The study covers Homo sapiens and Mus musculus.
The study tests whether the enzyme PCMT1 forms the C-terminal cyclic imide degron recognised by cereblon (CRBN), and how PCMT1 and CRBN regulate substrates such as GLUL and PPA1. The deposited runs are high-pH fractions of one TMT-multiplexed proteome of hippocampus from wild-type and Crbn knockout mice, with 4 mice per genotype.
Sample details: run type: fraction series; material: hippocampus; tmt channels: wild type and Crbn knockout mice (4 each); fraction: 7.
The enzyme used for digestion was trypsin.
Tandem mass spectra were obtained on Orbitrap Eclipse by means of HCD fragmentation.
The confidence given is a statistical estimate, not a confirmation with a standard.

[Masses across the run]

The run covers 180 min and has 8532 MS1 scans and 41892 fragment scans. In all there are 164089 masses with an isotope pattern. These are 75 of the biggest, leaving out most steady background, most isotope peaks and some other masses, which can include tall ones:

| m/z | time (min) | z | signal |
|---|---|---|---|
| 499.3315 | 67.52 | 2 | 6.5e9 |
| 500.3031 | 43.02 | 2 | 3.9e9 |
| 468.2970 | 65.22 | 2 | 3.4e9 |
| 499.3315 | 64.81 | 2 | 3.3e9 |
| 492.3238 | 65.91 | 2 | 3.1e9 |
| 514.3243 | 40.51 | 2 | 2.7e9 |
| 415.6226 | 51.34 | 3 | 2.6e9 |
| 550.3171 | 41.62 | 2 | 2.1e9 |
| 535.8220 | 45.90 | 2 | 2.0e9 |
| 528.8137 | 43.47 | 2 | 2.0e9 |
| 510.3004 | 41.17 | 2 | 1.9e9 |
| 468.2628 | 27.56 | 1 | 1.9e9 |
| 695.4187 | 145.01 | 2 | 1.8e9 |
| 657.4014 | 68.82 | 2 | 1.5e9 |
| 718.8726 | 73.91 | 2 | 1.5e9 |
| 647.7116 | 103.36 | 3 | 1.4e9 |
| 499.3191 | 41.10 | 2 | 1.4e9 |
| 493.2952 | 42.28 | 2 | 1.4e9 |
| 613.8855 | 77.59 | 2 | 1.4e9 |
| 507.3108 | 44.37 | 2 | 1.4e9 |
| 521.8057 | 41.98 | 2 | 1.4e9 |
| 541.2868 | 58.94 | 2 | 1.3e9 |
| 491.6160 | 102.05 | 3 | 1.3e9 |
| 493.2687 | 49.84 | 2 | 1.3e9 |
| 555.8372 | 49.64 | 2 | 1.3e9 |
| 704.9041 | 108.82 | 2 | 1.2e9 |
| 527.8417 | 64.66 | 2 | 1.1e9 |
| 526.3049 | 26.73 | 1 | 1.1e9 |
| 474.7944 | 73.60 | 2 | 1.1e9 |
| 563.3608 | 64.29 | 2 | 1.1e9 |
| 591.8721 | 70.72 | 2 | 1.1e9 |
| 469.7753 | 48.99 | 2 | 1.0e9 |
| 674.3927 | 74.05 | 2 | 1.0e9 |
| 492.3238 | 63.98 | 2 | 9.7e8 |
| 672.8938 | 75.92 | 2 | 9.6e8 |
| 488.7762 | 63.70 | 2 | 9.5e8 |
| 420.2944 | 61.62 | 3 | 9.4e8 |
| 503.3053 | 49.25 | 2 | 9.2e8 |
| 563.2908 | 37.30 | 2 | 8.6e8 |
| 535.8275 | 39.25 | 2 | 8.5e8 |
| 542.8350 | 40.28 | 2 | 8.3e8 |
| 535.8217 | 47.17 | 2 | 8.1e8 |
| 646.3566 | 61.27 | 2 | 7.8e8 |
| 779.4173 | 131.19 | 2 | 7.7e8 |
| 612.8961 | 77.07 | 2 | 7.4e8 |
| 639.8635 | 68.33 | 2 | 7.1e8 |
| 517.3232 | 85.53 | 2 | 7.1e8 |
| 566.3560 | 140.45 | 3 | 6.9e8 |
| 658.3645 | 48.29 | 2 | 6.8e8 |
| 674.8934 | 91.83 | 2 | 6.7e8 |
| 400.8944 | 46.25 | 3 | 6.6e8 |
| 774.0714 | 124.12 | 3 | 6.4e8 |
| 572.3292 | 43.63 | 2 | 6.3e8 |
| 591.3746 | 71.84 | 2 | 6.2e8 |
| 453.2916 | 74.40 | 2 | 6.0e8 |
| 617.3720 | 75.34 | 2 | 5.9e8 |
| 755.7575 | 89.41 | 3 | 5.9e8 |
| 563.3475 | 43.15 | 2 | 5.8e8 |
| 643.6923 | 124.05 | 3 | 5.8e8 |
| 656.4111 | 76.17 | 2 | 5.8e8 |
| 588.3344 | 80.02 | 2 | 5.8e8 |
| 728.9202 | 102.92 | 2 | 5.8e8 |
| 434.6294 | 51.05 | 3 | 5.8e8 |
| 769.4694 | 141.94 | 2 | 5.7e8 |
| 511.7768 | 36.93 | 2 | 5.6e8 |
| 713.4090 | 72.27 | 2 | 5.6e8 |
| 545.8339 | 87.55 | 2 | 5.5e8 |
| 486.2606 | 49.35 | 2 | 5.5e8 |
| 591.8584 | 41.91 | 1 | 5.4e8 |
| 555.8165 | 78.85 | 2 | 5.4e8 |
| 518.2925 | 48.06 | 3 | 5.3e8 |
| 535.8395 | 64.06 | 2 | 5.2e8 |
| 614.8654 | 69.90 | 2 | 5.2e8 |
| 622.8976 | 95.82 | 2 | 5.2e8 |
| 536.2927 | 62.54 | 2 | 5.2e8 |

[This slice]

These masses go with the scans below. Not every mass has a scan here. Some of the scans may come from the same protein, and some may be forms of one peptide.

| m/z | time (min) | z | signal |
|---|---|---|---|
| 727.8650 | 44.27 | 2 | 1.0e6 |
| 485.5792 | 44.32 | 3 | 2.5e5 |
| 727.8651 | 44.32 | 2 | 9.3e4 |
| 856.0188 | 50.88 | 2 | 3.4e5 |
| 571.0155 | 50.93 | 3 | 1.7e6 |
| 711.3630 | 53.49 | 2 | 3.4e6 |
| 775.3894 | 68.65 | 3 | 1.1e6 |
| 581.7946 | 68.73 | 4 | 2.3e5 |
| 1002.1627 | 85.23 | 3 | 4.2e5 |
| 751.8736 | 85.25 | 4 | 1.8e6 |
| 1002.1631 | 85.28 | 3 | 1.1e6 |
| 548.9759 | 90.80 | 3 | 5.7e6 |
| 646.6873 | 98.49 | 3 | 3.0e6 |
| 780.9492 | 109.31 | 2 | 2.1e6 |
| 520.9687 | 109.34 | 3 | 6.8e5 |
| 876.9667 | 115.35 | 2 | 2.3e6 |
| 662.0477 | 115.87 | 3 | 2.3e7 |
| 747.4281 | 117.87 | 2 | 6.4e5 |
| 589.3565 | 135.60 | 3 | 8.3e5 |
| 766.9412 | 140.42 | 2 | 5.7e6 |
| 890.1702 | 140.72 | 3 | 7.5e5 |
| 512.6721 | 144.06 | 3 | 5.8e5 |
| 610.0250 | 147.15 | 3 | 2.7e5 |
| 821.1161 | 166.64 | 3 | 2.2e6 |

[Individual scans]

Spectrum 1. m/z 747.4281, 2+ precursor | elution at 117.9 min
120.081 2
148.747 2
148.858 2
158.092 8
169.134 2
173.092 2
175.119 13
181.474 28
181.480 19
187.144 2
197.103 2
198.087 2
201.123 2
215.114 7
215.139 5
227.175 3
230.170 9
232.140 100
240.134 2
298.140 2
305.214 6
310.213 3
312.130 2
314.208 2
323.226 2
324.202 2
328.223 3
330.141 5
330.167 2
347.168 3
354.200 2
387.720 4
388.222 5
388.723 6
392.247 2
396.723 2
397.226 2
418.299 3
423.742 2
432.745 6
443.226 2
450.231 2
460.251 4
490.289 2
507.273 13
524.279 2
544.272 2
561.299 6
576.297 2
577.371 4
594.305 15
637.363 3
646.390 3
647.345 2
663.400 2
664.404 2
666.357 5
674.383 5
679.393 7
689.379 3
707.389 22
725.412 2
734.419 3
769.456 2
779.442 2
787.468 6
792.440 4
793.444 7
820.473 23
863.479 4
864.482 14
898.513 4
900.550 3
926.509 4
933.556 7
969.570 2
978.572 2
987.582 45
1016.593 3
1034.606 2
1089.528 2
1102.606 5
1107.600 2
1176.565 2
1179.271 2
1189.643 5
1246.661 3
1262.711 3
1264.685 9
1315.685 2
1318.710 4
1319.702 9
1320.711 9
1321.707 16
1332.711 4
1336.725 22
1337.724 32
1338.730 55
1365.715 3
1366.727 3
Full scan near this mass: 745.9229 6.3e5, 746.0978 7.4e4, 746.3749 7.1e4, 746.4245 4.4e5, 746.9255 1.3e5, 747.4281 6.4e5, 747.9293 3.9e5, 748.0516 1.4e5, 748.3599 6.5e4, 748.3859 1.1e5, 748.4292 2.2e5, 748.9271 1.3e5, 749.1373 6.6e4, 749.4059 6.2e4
Annotation:
  232.140 y2
  987.582 y9
  820.473 b5
  707.389 b4
  594.305 b3
  507.273 b2
  175.119 y1
  158.092 y1-NH3
  215.114 y2-NH3
  679.393 a4
  933.556 b6
  305.214 whole tag
  561.299 y5
  787.468 y7
  1102.606 y10
  330.141 y3-NH3
  215.139 internal-LT
  674.383 y6
  460.251 y4
  347.168 y3
  1262.711 b9
  310.213 internal-LLT-H2O
  689.379 b4-H2O
  900.550 y8
  1016.593 b7-H2O
  227.175 internal-IL
  328.223 internal-LLT
  969.570 y9-H2O
  392.247 b1
  1034.606 b7
  314.208 internal-SIL
  443.226 y4-NH3
  201.123 internal-SI
  576.297 b3-H2O
  330.167 internal-TLD
  544.272 y5-NH3
  187.144 internal-LT-CO
  769.456 y7-H2O
Potential peptides:
1. (tmtpro)-SDSILLTLDGR, probability 99%
Protein: Serine/threonine-protein kinase PAK 6 (Pak6, Q3ULB5)

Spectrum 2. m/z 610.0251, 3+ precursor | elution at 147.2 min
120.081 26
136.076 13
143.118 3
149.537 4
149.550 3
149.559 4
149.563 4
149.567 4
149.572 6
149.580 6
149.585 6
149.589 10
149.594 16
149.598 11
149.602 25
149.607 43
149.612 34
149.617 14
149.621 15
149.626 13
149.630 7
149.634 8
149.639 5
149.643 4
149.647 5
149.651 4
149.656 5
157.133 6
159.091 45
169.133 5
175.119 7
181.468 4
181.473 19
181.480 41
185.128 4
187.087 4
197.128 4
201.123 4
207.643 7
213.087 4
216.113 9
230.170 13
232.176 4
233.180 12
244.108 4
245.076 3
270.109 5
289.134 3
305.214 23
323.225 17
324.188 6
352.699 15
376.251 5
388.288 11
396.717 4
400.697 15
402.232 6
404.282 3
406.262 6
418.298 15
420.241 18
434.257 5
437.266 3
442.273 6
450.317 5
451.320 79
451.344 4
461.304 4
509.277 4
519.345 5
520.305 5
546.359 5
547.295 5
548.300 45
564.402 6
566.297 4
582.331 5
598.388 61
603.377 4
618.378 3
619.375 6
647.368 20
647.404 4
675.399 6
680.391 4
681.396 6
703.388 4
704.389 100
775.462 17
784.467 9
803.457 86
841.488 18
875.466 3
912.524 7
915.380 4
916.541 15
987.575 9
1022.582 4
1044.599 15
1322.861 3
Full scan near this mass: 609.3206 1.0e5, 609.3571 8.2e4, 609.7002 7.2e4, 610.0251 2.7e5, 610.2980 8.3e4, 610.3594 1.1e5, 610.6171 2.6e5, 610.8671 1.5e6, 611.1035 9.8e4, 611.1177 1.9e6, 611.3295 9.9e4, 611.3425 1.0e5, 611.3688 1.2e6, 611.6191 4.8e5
Annotation:
  704.389 b4
  803.457 b5
  451.320 y1
  598.388 y2
  548.300 b2
  159.091 imm W
  120.081 imm F
  305.214 whole tag
  647.368 b3
  420.241 b1
  841.488 y4
  775.462 a5
  916.541 b6
  1044.599 b8
  784.467 y3
  216.113 internal-GW-CO
  987.575 b7
  912.524 y5
  157.133 internal-LA-CO
  619.375 a3
  520.305 a2
  244.108 internal-GW
  185.128 internal-LA
Potential peptides:
1. (tmtpro)-DQVGVLAGWFK(tmtpro), probability 99%
Protein: Protein Smaug homolog 1 (Samd4a, Q8CBY1)

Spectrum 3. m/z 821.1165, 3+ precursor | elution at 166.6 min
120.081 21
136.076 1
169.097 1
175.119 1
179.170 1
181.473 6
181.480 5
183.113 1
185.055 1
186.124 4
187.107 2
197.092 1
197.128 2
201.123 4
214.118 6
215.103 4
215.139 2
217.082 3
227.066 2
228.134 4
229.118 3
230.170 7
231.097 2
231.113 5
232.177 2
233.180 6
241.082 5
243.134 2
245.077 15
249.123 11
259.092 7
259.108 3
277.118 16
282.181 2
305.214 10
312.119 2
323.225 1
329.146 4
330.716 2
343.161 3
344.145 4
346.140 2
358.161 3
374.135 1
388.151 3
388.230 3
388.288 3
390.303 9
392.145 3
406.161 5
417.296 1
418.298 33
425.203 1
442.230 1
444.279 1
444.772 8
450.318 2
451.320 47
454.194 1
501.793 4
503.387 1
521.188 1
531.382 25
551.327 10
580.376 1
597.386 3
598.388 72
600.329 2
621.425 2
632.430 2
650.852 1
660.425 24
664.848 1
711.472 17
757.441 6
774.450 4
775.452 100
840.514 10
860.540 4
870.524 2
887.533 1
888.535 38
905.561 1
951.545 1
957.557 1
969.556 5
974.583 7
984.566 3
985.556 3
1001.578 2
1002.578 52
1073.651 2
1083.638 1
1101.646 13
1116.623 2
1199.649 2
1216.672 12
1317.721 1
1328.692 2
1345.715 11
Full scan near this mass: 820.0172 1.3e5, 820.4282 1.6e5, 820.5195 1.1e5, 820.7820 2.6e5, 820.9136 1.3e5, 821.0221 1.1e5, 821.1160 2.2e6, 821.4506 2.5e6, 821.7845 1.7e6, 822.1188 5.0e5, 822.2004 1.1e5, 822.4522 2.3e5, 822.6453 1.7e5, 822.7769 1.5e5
Annotation:
  775.452 b4
  598.388 y2
  1002.578 b6
  451.320 y1
  888.535 b5
  418.298 b1
  531.382 b2
  660.425 b3
  120.081 imm F
  711.472 y3
  277.118 internal-EF
  245.077 internal-ED
  1101.646 b7
  1216.672 b8
  249.123 internal-EF-CO
  1345.715 b9
  305.214 whole tag
  840.514 y4
  390.303 a1
  259.092 internal-EE
  974.583 a6
  757.441 b4-H2O
  214.118 internal-NV
  969.556 y5
  241.082 internal-EE-H2O
  406.161 internal-EFE
  228.134 internal-LN
  329.146 internal-NVD
  860.540 a5
  344.145 internal-VDE
  215.103 internal-VD
  186.124 internal-NV-CO
  201.123 internal-DL-CO
  217.082 internal-ED-CO
  343.161 internal-DLN
  358.161 internal-LED
  984.566 b6-H2O
  392.145 internal-DEF
  259.108 internal-EF-H2O
  985.556 b6-NH3
  388.151 internal-EFE-H2O
  229.118 internal-DL
  1199.649 b8-NH3
  1116.623 y6
  1328.692 b9-NH3
  215.139 internal-LE-CO
  1073.651 a7
  632.430 a3
  231.097 internal-EE-CO
  870.524 b5-H2O
  187.107 internal-VD-CO
  227.066 internal-ED-H2O
  243.134 internal-LE
  521.188 internal-DEFE
  1317.721 a9
  442.230 internal-DLNV
  374.135 internal-DEF-H2O
  1083.638 b7-H2O
  580.376 y2-H2O
  503.387 a2
  951.545 y5-H2O
Potential peptides:
1. (tmtpro)-ILEDLNVDEFEEIFK(tmtpro), probability 99%
Protein: Formin-like protein 2 (Fmnl2, A2APV2)

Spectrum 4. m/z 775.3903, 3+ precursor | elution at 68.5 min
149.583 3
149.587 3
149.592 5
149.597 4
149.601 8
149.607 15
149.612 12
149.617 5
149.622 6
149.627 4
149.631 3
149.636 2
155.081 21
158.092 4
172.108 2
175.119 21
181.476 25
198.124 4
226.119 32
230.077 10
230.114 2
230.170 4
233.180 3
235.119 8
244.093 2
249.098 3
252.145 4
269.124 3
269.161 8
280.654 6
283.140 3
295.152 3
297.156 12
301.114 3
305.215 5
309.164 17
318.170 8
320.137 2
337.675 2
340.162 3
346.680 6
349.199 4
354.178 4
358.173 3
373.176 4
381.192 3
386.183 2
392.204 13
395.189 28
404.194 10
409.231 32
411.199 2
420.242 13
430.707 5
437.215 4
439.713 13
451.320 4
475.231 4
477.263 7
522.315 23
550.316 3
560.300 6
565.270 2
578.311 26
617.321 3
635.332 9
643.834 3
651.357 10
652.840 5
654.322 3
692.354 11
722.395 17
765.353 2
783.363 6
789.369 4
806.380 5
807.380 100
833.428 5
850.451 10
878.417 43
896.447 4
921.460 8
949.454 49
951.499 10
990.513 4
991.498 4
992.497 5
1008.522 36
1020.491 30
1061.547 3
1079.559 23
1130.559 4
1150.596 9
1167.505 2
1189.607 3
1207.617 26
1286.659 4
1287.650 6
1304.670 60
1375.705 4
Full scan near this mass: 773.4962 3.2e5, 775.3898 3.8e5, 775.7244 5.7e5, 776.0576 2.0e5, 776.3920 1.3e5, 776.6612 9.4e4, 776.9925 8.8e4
Annotation:
  807.380 b6
  1304.670 y13
  949.454 b8
  878.417 b7
  1008.522 y9
  409.231 y3
  226.119 internal-APG
  1020.491 b9
  1207.617 y12
  578.311 b3
  522.315 y4
  1079.559 y10
  175.119 y1
  155.081 internal-PG
  722.395 y6
  392.204 y3-NH3
  420.242 b1
  297.156 internal-AAPG
  692.354 b5
  850.451 y7
  951.499 y8
  651.357 y5
  230.077 internal-GGD
  1150.596 y11
  635.332 b4
  921.460 a8
  235.119 internal-PH
  477.263 b2
  560.300 b3-H2O
  1287.650 y13-NH3
  992.497 a9
  305.215 whole tag
  833.428 y7-NH3
  652.840 y13++
  1375.705 y14
  158.092 y1-NH3
  354.178 internal-PGAAG
  991.498 y9-NH3
  1286.659 y13-H2O
  990.513 y9-H2O
  789.369 b6-H2O
  295.152 y2-NH3
  617.321 b4-H2O
  301.114 internal-GGDA
  643.834 y13-H2O++
  1189.607 y12-H2O
  358.173 internal-AGTQ
  1061.547 y10-H2O
  550.316 a3
  244.093 internal-GDA
  230.114 internal-TQ
Potential peptides:
1. (tmtpro)-DGTGGDAAAPGAAGTQAELPHR, probability 99%
Protein: Protein ERGIC-53 (Lman1, Q9D0F3)

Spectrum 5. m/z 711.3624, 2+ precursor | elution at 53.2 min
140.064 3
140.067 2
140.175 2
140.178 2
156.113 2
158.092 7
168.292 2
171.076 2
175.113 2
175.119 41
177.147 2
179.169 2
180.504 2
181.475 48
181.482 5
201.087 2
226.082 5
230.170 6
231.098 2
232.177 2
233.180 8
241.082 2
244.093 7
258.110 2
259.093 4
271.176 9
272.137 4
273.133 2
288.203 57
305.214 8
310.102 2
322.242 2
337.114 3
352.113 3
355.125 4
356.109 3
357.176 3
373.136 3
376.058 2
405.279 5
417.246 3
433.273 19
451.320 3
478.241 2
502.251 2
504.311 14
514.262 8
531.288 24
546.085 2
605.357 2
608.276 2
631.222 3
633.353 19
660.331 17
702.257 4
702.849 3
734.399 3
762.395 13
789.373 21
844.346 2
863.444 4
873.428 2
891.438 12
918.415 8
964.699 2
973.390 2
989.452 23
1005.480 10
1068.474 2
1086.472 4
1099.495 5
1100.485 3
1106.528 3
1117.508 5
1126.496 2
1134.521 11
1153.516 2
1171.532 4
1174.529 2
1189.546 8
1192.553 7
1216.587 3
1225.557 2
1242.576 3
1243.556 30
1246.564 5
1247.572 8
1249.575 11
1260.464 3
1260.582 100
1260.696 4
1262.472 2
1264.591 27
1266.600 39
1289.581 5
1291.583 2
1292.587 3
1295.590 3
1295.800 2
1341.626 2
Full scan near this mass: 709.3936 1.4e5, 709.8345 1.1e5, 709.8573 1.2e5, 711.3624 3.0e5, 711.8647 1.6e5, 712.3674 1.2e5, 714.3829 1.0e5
Annotation:
  288.203 y2
  175.119 y1
  531.288 y4
  989.452 y8
  789.373 y6
  433.273 b1
  633.353 b3
  660.331 y5
  504.311 b2
  762.395 b4
  891.438 b5
  1134.521 b7
  1005.480 b6
  271.176 y2-NH3
  514.262 y4-NH3
  305.214 whole tag
  918.415 y7
  158.092 y1-NH3
  244.093 internal-EN
  405.279 a1
  226.082 internal-EN-H2O
  863.444 a5
  259.093 internal-EE
  355.125 internal-EEN-H2O
  417.246 y3
  1106.528 a7
  702.849 parent-NH3++
  734.399 a4
  373.136 internal-EEN
  357.176 internal-NEL
  201.087 internal-AE
  605.357 a3
  241.082 internal-EE-H2O
  231.098 internal-EE-CO
  873.428 b5-H2O
Potential peptides:
1. (tmtpro)-QAEEENELR, probability 99%
Protein: Formin-like protein 2 (Fmnl2, A2APV2)

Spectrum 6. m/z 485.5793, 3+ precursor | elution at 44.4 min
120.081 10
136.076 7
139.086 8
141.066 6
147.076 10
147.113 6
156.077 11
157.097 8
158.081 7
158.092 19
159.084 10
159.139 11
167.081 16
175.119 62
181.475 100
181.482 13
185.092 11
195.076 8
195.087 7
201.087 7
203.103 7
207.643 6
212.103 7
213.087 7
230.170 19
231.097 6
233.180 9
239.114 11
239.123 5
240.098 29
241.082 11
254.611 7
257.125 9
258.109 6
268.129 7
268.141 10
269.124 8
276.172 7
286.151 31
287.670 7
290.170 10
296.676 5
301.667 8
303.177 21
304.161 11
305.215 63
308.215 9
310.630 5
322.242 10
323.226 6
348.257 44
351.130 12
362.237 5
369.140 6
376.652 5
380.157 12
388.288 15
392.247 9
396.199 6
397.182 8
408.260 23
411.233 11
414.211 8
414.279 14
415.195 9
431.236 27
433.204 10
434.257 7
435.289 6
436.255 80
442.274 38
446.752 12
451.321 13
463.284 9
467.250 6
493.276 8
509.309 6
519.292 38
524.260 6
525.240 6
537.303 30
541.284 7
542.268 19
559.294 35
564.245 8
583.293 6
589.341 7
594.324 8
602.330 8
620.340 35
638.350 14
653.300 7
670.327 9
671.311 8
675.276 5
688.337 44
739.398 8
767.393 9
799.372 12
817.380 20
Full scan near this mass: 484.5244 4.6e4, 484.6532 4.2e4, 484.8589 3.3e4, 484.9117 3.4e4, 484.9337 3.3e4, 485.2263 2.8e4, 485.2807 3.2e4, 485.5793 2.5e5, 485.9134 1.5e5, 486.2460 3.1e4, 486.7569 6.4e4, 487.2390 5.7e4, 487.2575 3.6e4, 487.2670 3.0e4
Annotation:
  436.255 b1
  305.215 whole tag
  175.119 y1
  688.337 y5
  519.292 b2-H2O
  559.294 y4
  620.340 b3-H2O
  286.151 y2-NH3
  537.303 b2
  431.236 y3
  408.260 a1
  303.177 y2
  817.380 y6
  158.092 y1-NH3
  542.268 y4-NH3
  638.350 b3
  799.372 y6-H2O
  767.393 b4
  670.327 y5-H2O
  414.211 y3-NH3
  739.398 a4
  671.311 y5-NH3
  541.284 y4-H2O
  509.309 a2
Potential peptides:
1. (tmtpro)-MTTEEQQQR, probability 99%
Protein: Interferon regulatory factor 2-binding protein 1 (Irf2bp1, Q8R3Y8)

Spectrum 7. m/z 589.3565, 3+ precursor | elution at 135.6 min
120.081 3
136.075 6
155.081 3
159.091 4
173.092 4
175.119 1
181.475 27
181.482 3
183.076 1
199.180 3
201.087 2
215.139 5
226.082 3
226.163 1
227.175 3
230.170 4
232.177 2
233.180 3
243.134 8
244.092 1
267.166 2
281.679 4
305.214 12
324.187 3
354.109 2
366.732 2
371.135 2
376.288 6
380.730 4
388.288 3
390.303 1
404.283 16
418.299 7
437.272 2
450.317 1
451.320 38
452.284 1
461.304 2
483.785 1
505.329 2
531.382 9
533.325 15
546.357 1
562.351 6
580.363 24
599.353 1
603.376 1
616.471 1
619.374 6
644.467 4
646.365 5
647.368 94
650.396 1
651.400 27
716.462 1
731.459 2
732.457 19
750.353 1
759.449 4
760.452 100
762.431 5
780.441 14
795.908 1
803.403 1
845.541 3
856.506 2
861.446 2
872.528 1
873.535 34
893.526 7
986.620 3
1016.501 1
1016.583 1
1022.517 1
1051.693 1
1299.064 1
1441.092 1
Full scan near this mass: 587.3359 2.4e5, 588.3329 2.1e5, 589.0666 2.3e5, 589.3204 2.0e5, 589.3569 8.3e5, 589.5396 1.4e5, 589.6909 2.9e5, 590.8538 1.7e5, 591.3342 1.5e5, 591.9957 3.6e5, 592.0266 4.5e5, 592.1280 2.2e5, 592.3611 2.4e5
Annotation:
  760.452 b4
  647.368 b3
  451.320 y1
  873.535 b5
  651.400 y3
  580.363 y2
  732.457 a4
  404.283 b1
  533.325 b2
  780.441 y4
  305.214 whole tag
  243.134 internal-LE
  893.526 y5
  562.351 y2-H2O
  619.374 a3
  376.288 a1
  762.431 y4-H2O
  215.139 internal-LE-CO
  173.092 internal-EA-CO
  281.679 y2-H2O++
  845.541 a5
  199.180 internal-LL-CO
  226.082 internal-EN-H2O
  227.175 internal-LL
  986.620 b6
  201.087 internal-EA
  856.506 b5-NH3
  505.329 a2
  244.092 internal-EN
  183.076 internal-EA-H2O
  226.163 y1++
Potential peptides:
1. (tmtpro)-VENLLLEAEK(tmtpro), probability 99%
Protein: Rho-associated protein kinase 2 (Rock2, P70336)

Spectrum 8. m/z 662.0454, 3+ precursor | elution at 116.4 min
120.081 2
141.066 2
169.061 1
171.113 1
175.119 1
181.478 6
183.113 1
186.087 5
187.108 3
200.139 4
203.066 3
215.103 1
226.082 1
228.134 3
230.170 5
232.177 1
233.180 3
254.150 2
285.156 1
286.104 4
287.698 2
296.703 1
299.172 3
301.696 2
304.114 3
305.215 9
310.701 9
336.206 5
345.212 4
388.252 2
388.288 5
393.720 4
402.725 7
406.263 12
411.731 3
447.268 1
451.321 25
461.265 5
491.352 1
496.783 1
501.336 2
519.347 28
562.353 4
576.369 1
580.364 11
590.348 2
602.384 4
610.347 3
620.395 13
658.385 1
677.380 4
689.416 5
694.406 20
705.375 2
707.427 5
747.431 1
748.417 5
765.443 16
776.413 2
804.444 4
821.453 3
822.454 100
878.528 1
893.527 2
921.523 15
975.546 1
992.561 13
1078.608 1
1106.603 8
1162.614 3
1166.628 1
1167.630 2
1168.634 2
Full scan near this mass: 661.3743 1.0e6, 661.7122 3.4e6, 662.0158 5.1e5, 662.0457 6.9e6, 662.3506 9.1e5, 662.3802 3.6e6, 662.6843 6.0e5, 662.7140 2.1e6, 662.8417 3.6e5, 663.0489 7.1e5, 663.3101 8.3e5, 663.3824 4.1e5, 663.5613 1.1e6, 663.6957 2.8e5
Annotation:
  822.454 b5
  519.347 b2
  451.321 y1
  694.406 y3
  765.443 y4
  921.523 b6
  992.561 b7
  620.395 b3
  406.263 b1
  580.364 y2
  305.215 whole tag
  1106.603 b8
  707.427 b4
  186.087 internal-AN
  689.416 b4-H2O
  748.417 y4-NH3
  677.380 y3-NH3
  200.139 internal-NL-CO
  562.353 y2-H2O
  804.444 b5-H2O
  286.104 internal-TSD-H2O
  602.384 b3-H2O
  304.114 internal-TSD
  228.134 internal-NL
  203.066 internal-SD
  187.108 internal-DV-CO
  299.172 internal-ANL
  501.336 b2-H2O
  893.527 a6
  285.156 internal-VAN
  1078.608 a8
  491.352 a2
  215.103 internal-DV
  878.528 y5
  171.113 internal-VA
  747.431 y4-H2O
  975.546 y6-NH3
Potential peptides:
1. (tmtpro)-TLTSDVANLANEK(tmtpro), probability 99%
Protein: Rho-associated protein kinase 2 (Rock2, P70336)

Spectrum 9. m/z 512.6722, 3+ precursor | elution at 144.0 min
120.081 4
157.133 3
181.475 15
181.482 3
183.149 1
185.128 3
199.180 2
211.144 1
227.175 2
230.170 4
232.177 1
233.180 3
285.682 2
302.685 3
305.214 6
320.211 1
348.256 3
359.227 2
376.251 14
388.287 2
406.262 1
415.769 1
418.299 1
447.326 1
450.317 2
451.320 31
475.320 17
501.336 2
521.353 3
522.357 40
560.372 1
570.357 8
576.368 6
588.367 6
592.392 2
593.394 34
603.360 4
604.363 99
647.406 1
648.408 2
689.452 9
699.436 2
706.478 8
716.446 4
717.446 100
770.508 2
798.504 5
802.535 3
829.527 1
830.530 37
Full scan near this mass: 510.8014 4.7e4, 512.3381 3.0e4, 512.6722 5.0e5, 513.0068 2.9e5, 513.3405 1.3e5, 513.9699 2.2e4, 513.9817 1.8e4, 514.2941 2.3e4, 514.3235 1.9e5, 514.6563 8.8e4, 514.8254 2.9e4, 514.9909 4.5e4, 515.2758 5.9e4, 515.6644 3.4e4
Annotation:
  717.446 b4
  604.363 b3
  522.357 y2
  830.530 b5
  593.394 y3
  451.320 y1
  475.320 b2
  376.251 b1
  689.452 y4-NH3
  706.478 y4
  305.214 whole tag
  576.368 a3
  157.133 internal-LA-CO
  348.256 a1
  185.128 internal-LA
  802.535 y5-NH3
  227.175 internal-LL
  199.180 internal-LL-CO
  699.436 b4-H2O
  447.326 a2
Potential peptides:
1. (tmtpro)-AVELLLAAK(tmtpro), probability 99%
Protein: Intraflagellar transport protein 140 homolog (Ift140, E9PY46)

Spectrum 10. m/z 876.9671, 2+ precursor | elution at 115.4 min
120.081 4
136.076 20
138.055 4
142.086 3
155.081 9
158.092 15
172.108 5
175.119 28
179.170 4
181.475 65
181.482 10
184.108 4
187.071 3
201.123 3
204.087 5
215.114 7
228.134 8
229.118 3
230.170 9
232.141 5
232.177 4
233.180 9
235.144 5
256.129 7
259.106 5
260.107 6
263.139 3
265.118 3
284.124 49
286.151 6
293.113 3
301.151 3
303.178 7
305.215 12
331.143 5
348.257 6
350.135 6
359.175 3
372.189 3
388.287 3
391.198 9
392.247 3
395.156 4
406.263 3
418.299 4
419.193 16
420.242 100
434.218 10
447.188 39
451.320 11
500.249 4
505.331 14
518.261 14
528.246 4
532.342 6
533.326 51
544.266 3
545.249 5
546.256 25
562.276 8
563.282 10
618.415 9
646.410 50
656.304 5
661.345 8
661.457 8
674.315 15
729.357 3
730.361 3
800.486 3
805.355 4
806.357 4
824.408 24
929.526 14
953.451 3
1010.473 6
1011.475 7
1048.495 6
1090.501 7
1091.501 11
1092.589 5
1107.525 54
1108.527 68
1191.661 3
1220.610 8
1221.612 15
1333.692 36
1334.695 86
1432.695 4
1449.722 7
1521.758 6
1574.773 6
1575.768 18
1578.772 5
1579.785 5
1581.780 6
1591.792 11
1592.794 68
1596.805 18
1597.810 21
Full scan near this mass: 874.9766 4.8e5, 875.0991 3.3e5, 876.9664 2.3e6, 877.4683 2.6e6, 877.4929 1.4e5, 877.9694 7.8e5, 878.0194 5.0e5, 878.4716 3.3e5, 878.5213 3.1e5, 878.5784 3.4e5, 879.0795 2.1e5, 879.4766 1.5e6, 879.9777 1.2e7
Annotation:
  420.242 b1
  1108.527 y10 13C
  1107.525 y10
  533.326 b2
  646.410 b3
  284.124 internal-PGE
  447.188 internal-PGEY
  1333.692 y12
  175.119 y1
  546.256 internal-PGEYV
  824.408 y7
  136.076 imm Y
  674.315 internal-PGEYVQ
  158.092 y1-NH3
  929.526 b6
  505.331 a2
  305.215 whole tag
  434.218 y4
  618.415 a3
  391.198 internal-YVQ
  562.276 y5
  1220.610 y11
  661.345 y6
  1090.501 y10-NH3
  1011.475 y9 13C
  215.114 y2-NH3
  303.178 y3
  286.151 y3-NH3
  260.107 internal-MAG
  350.135 internal-GEY
  1010.473 y9
  1092.589 b7
  232.141 y2
  331.143 internal-QMA
  545.249 y5-NH3
  800.486 b5
  953.451 y8
  359.175 internal-VQM
  1191.661 b8
  392.247 a1
Potential peptides:
1. (tmtpro)-DLLPGEYVQMAGR, probability 99%
Protein: Superkiller complex protein 2 (Skic2, Q6NZR5)

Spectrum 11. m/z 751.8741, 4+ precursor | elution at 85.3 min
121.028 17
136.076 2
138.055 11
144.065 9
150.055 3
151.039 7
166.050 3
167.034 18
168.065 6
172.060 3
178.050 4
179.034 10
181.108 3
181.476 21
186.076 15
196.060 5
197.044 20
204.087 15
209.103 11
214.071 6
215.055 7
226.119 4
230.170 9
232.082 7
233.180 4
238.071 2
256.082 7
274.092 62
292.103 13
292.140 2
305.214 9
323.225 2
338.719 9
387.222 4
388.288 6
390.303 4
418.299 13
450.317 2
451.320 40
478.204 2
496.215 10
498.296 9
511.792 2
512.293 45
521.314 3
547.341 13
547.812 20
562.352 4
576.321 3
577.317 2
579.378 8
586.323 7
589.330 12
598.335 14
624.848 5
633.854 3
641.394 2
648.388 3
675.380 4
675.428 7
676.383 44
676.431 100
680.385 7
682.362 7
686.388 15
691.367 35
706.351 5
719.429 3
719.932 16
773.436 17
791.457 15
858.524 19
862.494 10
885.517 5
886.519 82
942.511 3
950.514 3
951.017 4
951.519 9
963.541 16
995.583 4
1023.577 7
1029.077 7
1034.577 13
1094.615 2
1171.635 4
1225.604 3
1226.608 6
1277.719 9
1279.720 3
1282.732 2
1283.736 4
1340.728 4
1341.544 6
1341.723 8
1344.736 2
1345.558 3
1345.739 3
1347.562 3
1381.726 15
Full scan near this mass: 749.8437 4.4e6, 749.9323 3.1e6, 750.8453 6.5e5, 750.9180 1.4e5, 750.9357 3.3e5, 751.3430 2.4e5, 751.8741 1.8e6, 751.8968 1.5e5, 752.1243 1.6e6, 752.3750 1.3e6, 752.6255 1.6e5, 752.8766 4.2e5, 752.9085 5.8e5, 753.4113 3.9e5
Annotation:
  676.431 y3
  886.519 b5
  274.092 ox NeuAc-H2O
  512.293 b6++
  676.383 b3
  451.320 y1
  691.367 b10++
  547.812 b7++
  858.524 a5
  773.436 b4
  963.541 y6
  686.388 Y0+++
  204.087 ox HexNAc
  186.076 ox HexNAc-H2O
  1381.726 b10
  791.457 y4
  598.335 b8++
  418.299 b1
  292.103 ox NeuAc
  1034.577 y7
  547.341 b2
  589.330 b8-H2O++
  209.103 internal-HA
  138.055 ox HexNAc fragment
  862.494 y5
  305.214 whole tag
  144.065 ox HexNAc fragment
  338.719 y3++
  579.378 y2
  1029.077 Y0++
  682.362 b10-H2O++
  1023.577 b6
  586.323 y8++
  168.065 ox HexNAc-2H2O
  624.848 b9-H2O++
  390.303 a1
  226.119 internal-PQ
  995.583 a6
  1171.635 y8
  562.352 y2-NH3
  633.854 b9++
  648.388 a3
  181.108 internal-HA-CO
  577.317 y8-H2O++
  1094.615 b7
Potential peptides:
1. (tmtpro)-IEEPIHAT(O-HexNAc1Hex1NeuAc2)ADPQK(tmtpro), probability 90%
Protein: Fractalkine (Cx3cl1, O35188)

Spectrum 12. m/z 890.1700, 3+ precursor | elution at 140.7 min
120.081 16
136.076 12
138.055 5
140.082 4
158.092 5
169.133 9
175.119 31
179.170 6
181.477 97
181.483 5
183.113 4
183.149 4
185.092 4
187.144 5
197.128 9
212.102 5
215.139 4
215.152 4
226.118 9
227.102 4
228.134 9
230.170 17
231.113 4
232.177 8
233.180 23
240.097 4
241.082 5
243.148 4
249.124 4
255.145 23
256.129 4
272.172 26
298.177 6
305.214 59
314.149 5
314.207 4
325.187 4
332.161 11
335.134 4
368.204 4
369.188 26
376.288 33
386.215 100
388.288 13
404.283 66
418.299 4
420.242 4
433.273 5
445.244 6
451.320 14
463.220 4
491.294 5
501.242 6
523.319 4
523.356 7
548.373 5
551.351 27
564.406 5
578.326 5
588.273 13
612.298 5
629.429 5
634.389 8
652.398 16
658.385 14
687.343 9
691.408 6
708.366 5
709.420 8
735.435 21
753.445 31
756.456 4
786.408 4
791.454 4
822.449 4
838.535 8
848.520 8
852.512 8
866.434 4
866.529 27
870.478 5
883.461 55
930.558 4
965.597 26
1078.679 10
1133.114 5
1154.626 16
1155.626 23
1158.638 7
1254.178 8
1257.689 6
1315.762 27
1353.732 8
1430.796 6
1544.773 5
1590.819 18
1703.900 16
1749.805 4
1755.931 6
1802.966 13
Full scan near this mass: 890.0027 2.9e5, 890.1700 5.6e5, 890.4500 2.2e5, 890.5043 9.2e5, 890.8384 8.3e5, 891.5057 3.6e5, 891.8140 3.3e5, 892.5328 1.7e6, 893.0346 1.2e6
Annotation:
  386.215 y3
  404.283 b1
  305.214 whole tag
  883.461 y8
  376.288 a1
  175.119 y1
  753.445 b4
  551.351 b2
  866.529 b5
  1315.762 y9
  965.597 b6
  369.188 y3-NH3
  272.172 y2
  255.145 y2-NH3
  735.435 b4-H2O
  1590.819 y11
  1703.900 y12
  120.081 imm F
  652.398 b3
  658.385 y9++
  588.273 y5
  1802.966 y13
  1078.679 b7
  687.343 y6
  197.128 internal-PV
  169.133 internal-PV-CO
  838.535 a5
  848.520 b5-H2O
  634.389 b3-H2O
  1353.732 b9
  523.356 a2
  501.242 y4
  1430.796 y10
  187.144 internal-TL-CO
  612.298 internal-PVVSDN
  212.102 internal-NP
  158.092 y1-NH3
  629.429 internal-K(tmtpro)PV
  708.366 internal-C(cam)DK(tmtpro)
  1133.114 y17++
  368.204 y3-H2O
  231.113 internal-FT-H2O
  866.434 y8-NH3
  215.139 internal-TL
  314.207 internal-TLV
  249.124 internal-FT
  786.408 y7
Potential peptides:
1. (tmtpro)-VFTTLVLC(cam)DK(tmtpro)PVVSDNPR, probability 99%
Protein: Superkiller complex protein 2 (Skic2, Q6NZR5)

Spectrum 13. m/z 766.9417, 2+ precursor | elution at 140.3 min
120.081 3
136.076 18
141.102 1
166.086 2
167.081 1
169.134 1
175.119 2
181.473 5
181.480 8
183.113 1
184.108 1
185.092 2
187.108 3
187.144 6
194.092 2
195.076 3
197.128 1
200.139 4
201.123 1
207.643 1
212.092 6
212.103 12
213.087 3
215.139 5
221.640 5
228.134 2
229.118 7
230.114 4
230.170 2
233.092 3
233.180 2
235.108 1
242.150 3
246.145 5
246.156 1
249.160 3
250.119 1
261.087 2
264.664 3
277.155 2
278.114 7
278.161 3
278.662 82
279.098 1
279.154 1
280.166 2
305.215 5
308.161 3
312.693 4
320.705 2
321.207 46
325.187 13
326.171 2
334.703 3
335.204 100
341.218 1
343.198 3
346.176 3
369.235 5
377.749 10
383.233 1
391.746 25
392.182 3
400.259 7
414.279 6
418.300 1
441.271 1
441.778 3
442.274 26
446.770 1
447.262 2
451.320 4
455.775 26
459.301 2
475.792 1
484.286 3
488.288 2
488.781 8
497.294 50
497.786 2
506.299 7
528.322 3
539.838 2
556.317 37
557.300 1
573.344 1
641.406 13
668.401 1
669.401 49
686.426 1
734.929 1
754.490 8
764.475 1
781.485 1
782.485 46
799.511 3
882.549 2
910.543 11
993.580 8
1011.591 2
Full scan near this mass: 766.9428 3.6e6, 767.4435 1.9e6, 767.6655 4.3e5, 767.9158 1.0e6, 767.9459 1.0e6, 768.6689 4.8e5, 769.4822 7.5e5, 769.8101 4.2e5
Annotation:
  497.294 b6-H2O++
  669.401 b3
  782.485 b4
  556.317 b2
  442.274 b1
  455.775 b5++
  136.076 imm Y
  641.406 a3
  325.187 internal-LQT-H2O
  910.543 b5
  993.580 b6-H2O
  754.490 a4
  506.299 b6++
  229.118 y2-NH3
  414.279 a1
  246.145 y2
  305.215 whole tag
  343.198 internal-LQT
  528.322 a2
  392.182 y3-NH3
  497.786 b6-NH3++
  1011.591 b6
  228.134 y2-H2O
  882.549 a5
  447.262 b5-NH3++
  446.770 b5-H2O++
  764.475 b4-H2O
  341.218 internal-NLL
Potential peptides:
1. (tmtpro)-HNLLQTLYNI, probability 99%
Protein: Ran GTPase-activating protein 1 (Rangap1, P46061)

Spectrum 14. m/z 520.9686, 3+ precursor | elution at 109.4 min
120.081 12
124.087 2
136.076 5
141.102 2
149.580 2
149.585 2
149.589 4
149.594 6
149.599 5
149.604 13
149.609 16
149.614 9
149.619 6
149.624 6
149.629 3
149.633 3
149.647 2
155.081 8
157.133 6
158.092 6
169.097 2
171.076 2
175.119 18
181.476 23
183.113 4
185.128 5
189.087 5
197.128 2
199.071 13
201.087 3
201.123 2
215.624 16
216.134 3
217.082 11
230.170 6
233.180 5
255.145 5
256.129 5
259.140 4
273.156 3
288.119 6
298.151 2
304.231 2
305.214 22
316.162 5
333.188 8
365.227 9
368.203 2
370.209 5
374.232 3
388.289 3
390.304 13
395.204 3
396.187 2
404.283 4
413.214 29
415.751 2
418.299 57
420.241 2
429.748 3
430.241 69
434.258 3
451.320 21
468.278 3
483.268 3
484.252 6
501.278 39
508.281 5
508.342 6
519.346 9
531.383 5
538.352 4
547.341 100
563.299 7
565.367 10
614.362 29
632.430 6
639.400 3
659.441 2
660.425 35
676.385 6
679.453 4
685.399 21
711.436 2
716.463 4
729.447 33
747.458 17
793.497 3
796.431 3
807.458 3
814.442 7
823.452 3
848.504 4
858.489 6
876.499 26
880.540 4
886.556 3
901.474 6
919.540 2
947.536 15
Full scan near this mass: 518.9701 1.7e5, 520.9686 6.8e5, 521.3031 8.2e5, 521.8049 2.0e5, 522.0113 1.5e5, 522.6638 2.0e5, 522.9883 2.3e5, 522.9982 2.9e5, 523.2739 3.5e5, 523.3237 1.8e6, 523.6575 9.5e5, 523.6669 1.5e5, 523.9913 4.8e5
Annotation:
  547.341 b2
  430.241 y4
  418.299 b1
  501.278 y5
  660.425 b3
  729.447 b4-H2O
  614.362 y6
  413.214 y4-NH3
  876.499 b5
  305.214 whole tag
  685.399 y7
  175.119 y1
  747.458 b4
  215.624 y4++
  947.536 b6
  199.071 internal-SE-H2O
  390.304 a1
  217.082 internal-SE
  519.346 a2
  333.188 y3
  155.081 internal-PG
  814.442 y8
  563.299 y11-H2O++
  288.119 internal-SEA
  901.474 y9
  632.430 a3
  158.092 y1-NH3
  858.489 b5-H2O
  484.252 y5-NH3
  157.133 internal-AL-CO
  316.162 y3-NH3
  256.129 internal-PGT
  185.128 internal-AL
  189.087 internal-SE-CO
  848.504 a5
  183.113 internal-IS-H2O
  259.140 y2-NH3
  201.087 internal-EA
  483.268 y5-H2O
  796.431 y8-H2O
  169.097 internal-AP
  141.102 internal-AP-CO
  919.540 a6
  201.123 internal-IS
Potential peptides:
1. (tmtpro)-LEISEALAPGTR, probability 99%
Protein: Protocadherin gamma-C3 (Pcdhgc3, Q91XX1)

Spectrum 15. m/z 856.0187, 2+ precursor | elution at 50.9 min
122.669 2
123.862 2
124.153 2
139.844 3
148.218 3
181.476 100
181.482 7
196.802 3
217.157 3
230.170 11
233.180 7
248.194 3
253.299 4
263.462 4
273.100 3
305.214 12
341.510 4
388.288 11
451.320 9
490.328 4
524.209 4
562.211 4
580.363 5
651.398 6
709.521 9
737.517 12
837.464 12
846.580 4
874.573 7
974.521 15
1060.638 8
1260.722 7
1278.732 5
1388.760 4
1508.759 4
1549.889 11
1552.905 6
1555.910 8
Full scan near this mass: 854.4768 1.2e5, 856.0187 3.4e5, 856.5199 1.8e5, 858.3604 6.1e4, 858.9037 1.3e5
Annotation:
  974.521 y6
  305.214 whole tag
  837.464 y5
  737.517 b1
  451.320 y1
  709.521 a1
  1060.638 b4
  874.573 b2
  1260.722 b6
  651.398 y3
  580.363 y2
  846.580 a2
Potential peptides:
1. (tmtpro)-K(tmtpro)HGEAEK(tmtpro), probability 95%
Protein: Zinc finger CCCH domain-containing protein 15 (Zc3h15, Q3TIV5)

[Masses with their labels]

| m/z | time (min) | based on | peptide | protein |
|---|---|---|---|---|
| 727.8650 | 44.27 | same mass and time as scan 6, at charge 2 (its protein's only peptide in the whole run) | (tmtpro)-MTTEEQQQR | Irf2bp1 (rests on one peptide) |
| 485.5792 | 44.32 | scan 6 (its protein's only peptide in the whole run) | (tmtpro)-MTTEEQQQR | Irf2bp1 (rests on one peptide) |
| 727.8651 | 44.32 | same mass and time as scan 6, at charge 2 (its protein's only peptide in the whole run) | (tmtpro)-MTTEEQQQR | Irf2bp1 (rests on one peptide) |
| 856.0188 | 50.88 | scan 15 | (tmtpro)-K(tmtpro)HGEAEK(tmtpro) | Zc3h15 |
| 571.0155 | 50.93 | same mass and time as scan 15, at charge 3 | (tmtpro)-K(tmtpro)HGEAEK(tmtpro) | Zc3h15 |
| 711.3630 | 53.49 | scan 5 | (tmtpro)-QAEEENELR | Fmnl2 |
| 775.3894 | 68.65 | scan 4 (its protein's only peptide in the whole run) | (tmtpro)-DGTGGDAAAPGAAGTQAELPHR | Lman1 (rests on one peptide) |
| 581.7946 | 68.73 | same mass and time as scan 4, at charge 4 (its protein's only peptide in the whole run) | (tmtpro)-DGTGGDAAAPGAAGTQAELPHR | Lman1 (rests on one peptide) |
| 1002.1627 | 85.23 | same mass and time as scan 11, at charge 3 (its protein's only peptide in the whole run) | (tmtpro)-IEEPIHAT(O-HexNAc1Hex1NeuAc2)ADPQK(tmtpro) | Cx3cl1 (rests on one peptide) |
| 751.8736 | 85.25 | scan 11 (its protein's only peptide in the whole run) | (tmtpro)-IEEPIHAT(O-HexNAc1Hex1NeuAc2)ADPQK(tmtpro) | Cx3cl1 (rests on one peptide) |
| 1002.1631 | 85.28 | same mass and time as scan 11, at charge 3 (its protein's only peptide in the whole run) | (tmtpro)-IEEPIHAT(O-HexNAc1Hex1NeuAc2)ADPQK(tmtpro) | Cx3cl1 (rests on one peptide) |
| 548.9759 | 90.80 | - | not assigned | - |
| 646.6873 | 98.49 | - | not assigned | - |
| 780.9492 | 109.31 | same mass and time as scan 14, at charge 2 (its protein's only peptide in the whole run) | (tmtpro)-LEISEALAPGTR | Pcdhgc3 (rests on one peptide) |
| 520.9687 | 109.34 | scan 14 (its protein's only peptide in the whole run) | (tmtpro)-LEISEALAPGTR | Pcdhgc3 (rests on one peptide) |
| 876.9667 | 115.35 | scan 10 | (tmtpro)-DLLPGEYVQMAGR | Skic2 |
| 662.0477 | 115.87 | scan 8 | (tmtpro)-TLTSDVANLANEK(tmtpro) | Rock2 |
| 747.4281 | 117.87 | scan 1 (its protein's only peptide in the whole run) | (tmtpro)-SDSILLTLDGR | Pak6 (rests on one peptide) |
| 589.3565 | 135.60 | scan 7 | (tmtpro)-VENLLLEAEK(tmtpro) | Rock2 |
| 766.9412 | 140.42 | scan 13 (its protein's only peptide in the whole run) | (tmtpro)-HNLLQTLYNI | Rangap1 (rests on one peptide) |
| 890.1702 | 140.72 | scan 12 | (tmtpro)-VFTTLVLC(cam)DK(tmtpro)PVVSDNPR | Skic2 |
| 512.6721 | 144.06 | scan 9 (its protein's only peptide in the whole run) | (tmtpro)-AVELLLAAK(tmtpro) | Ift140 (rests on one peptide) |
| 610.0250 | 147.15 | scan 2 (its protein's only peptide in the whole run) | (tmtpro)-DQVGVLAGWFK(tmtpro) | Samd4a (rests on one peptide) |
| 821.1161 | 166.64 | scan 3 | (tmtpro)-ILEDLNVDEFEEIFK(tmtpro) | Fmnl2 |

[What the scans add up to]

- Scans 3 and 5: 2 peptides of Formin-like protein 2 (Fmnl2, A2APV2). These scans cover residues 651-665 and 982-990 of its 1086 residues.
- Scans 7 and 8: 2 peptides of Rho-associated protein kinase 2 (Rock2, P70336). These scans cover residues 750-759 and 977-989 of its 1388 residues.
- Scans 10 and 12: 2 peptides of Superkiller complex protein 2 (Skic2, Q6NZR5). These scans cover residues 688-700 and 867-884 of its 1244 residues.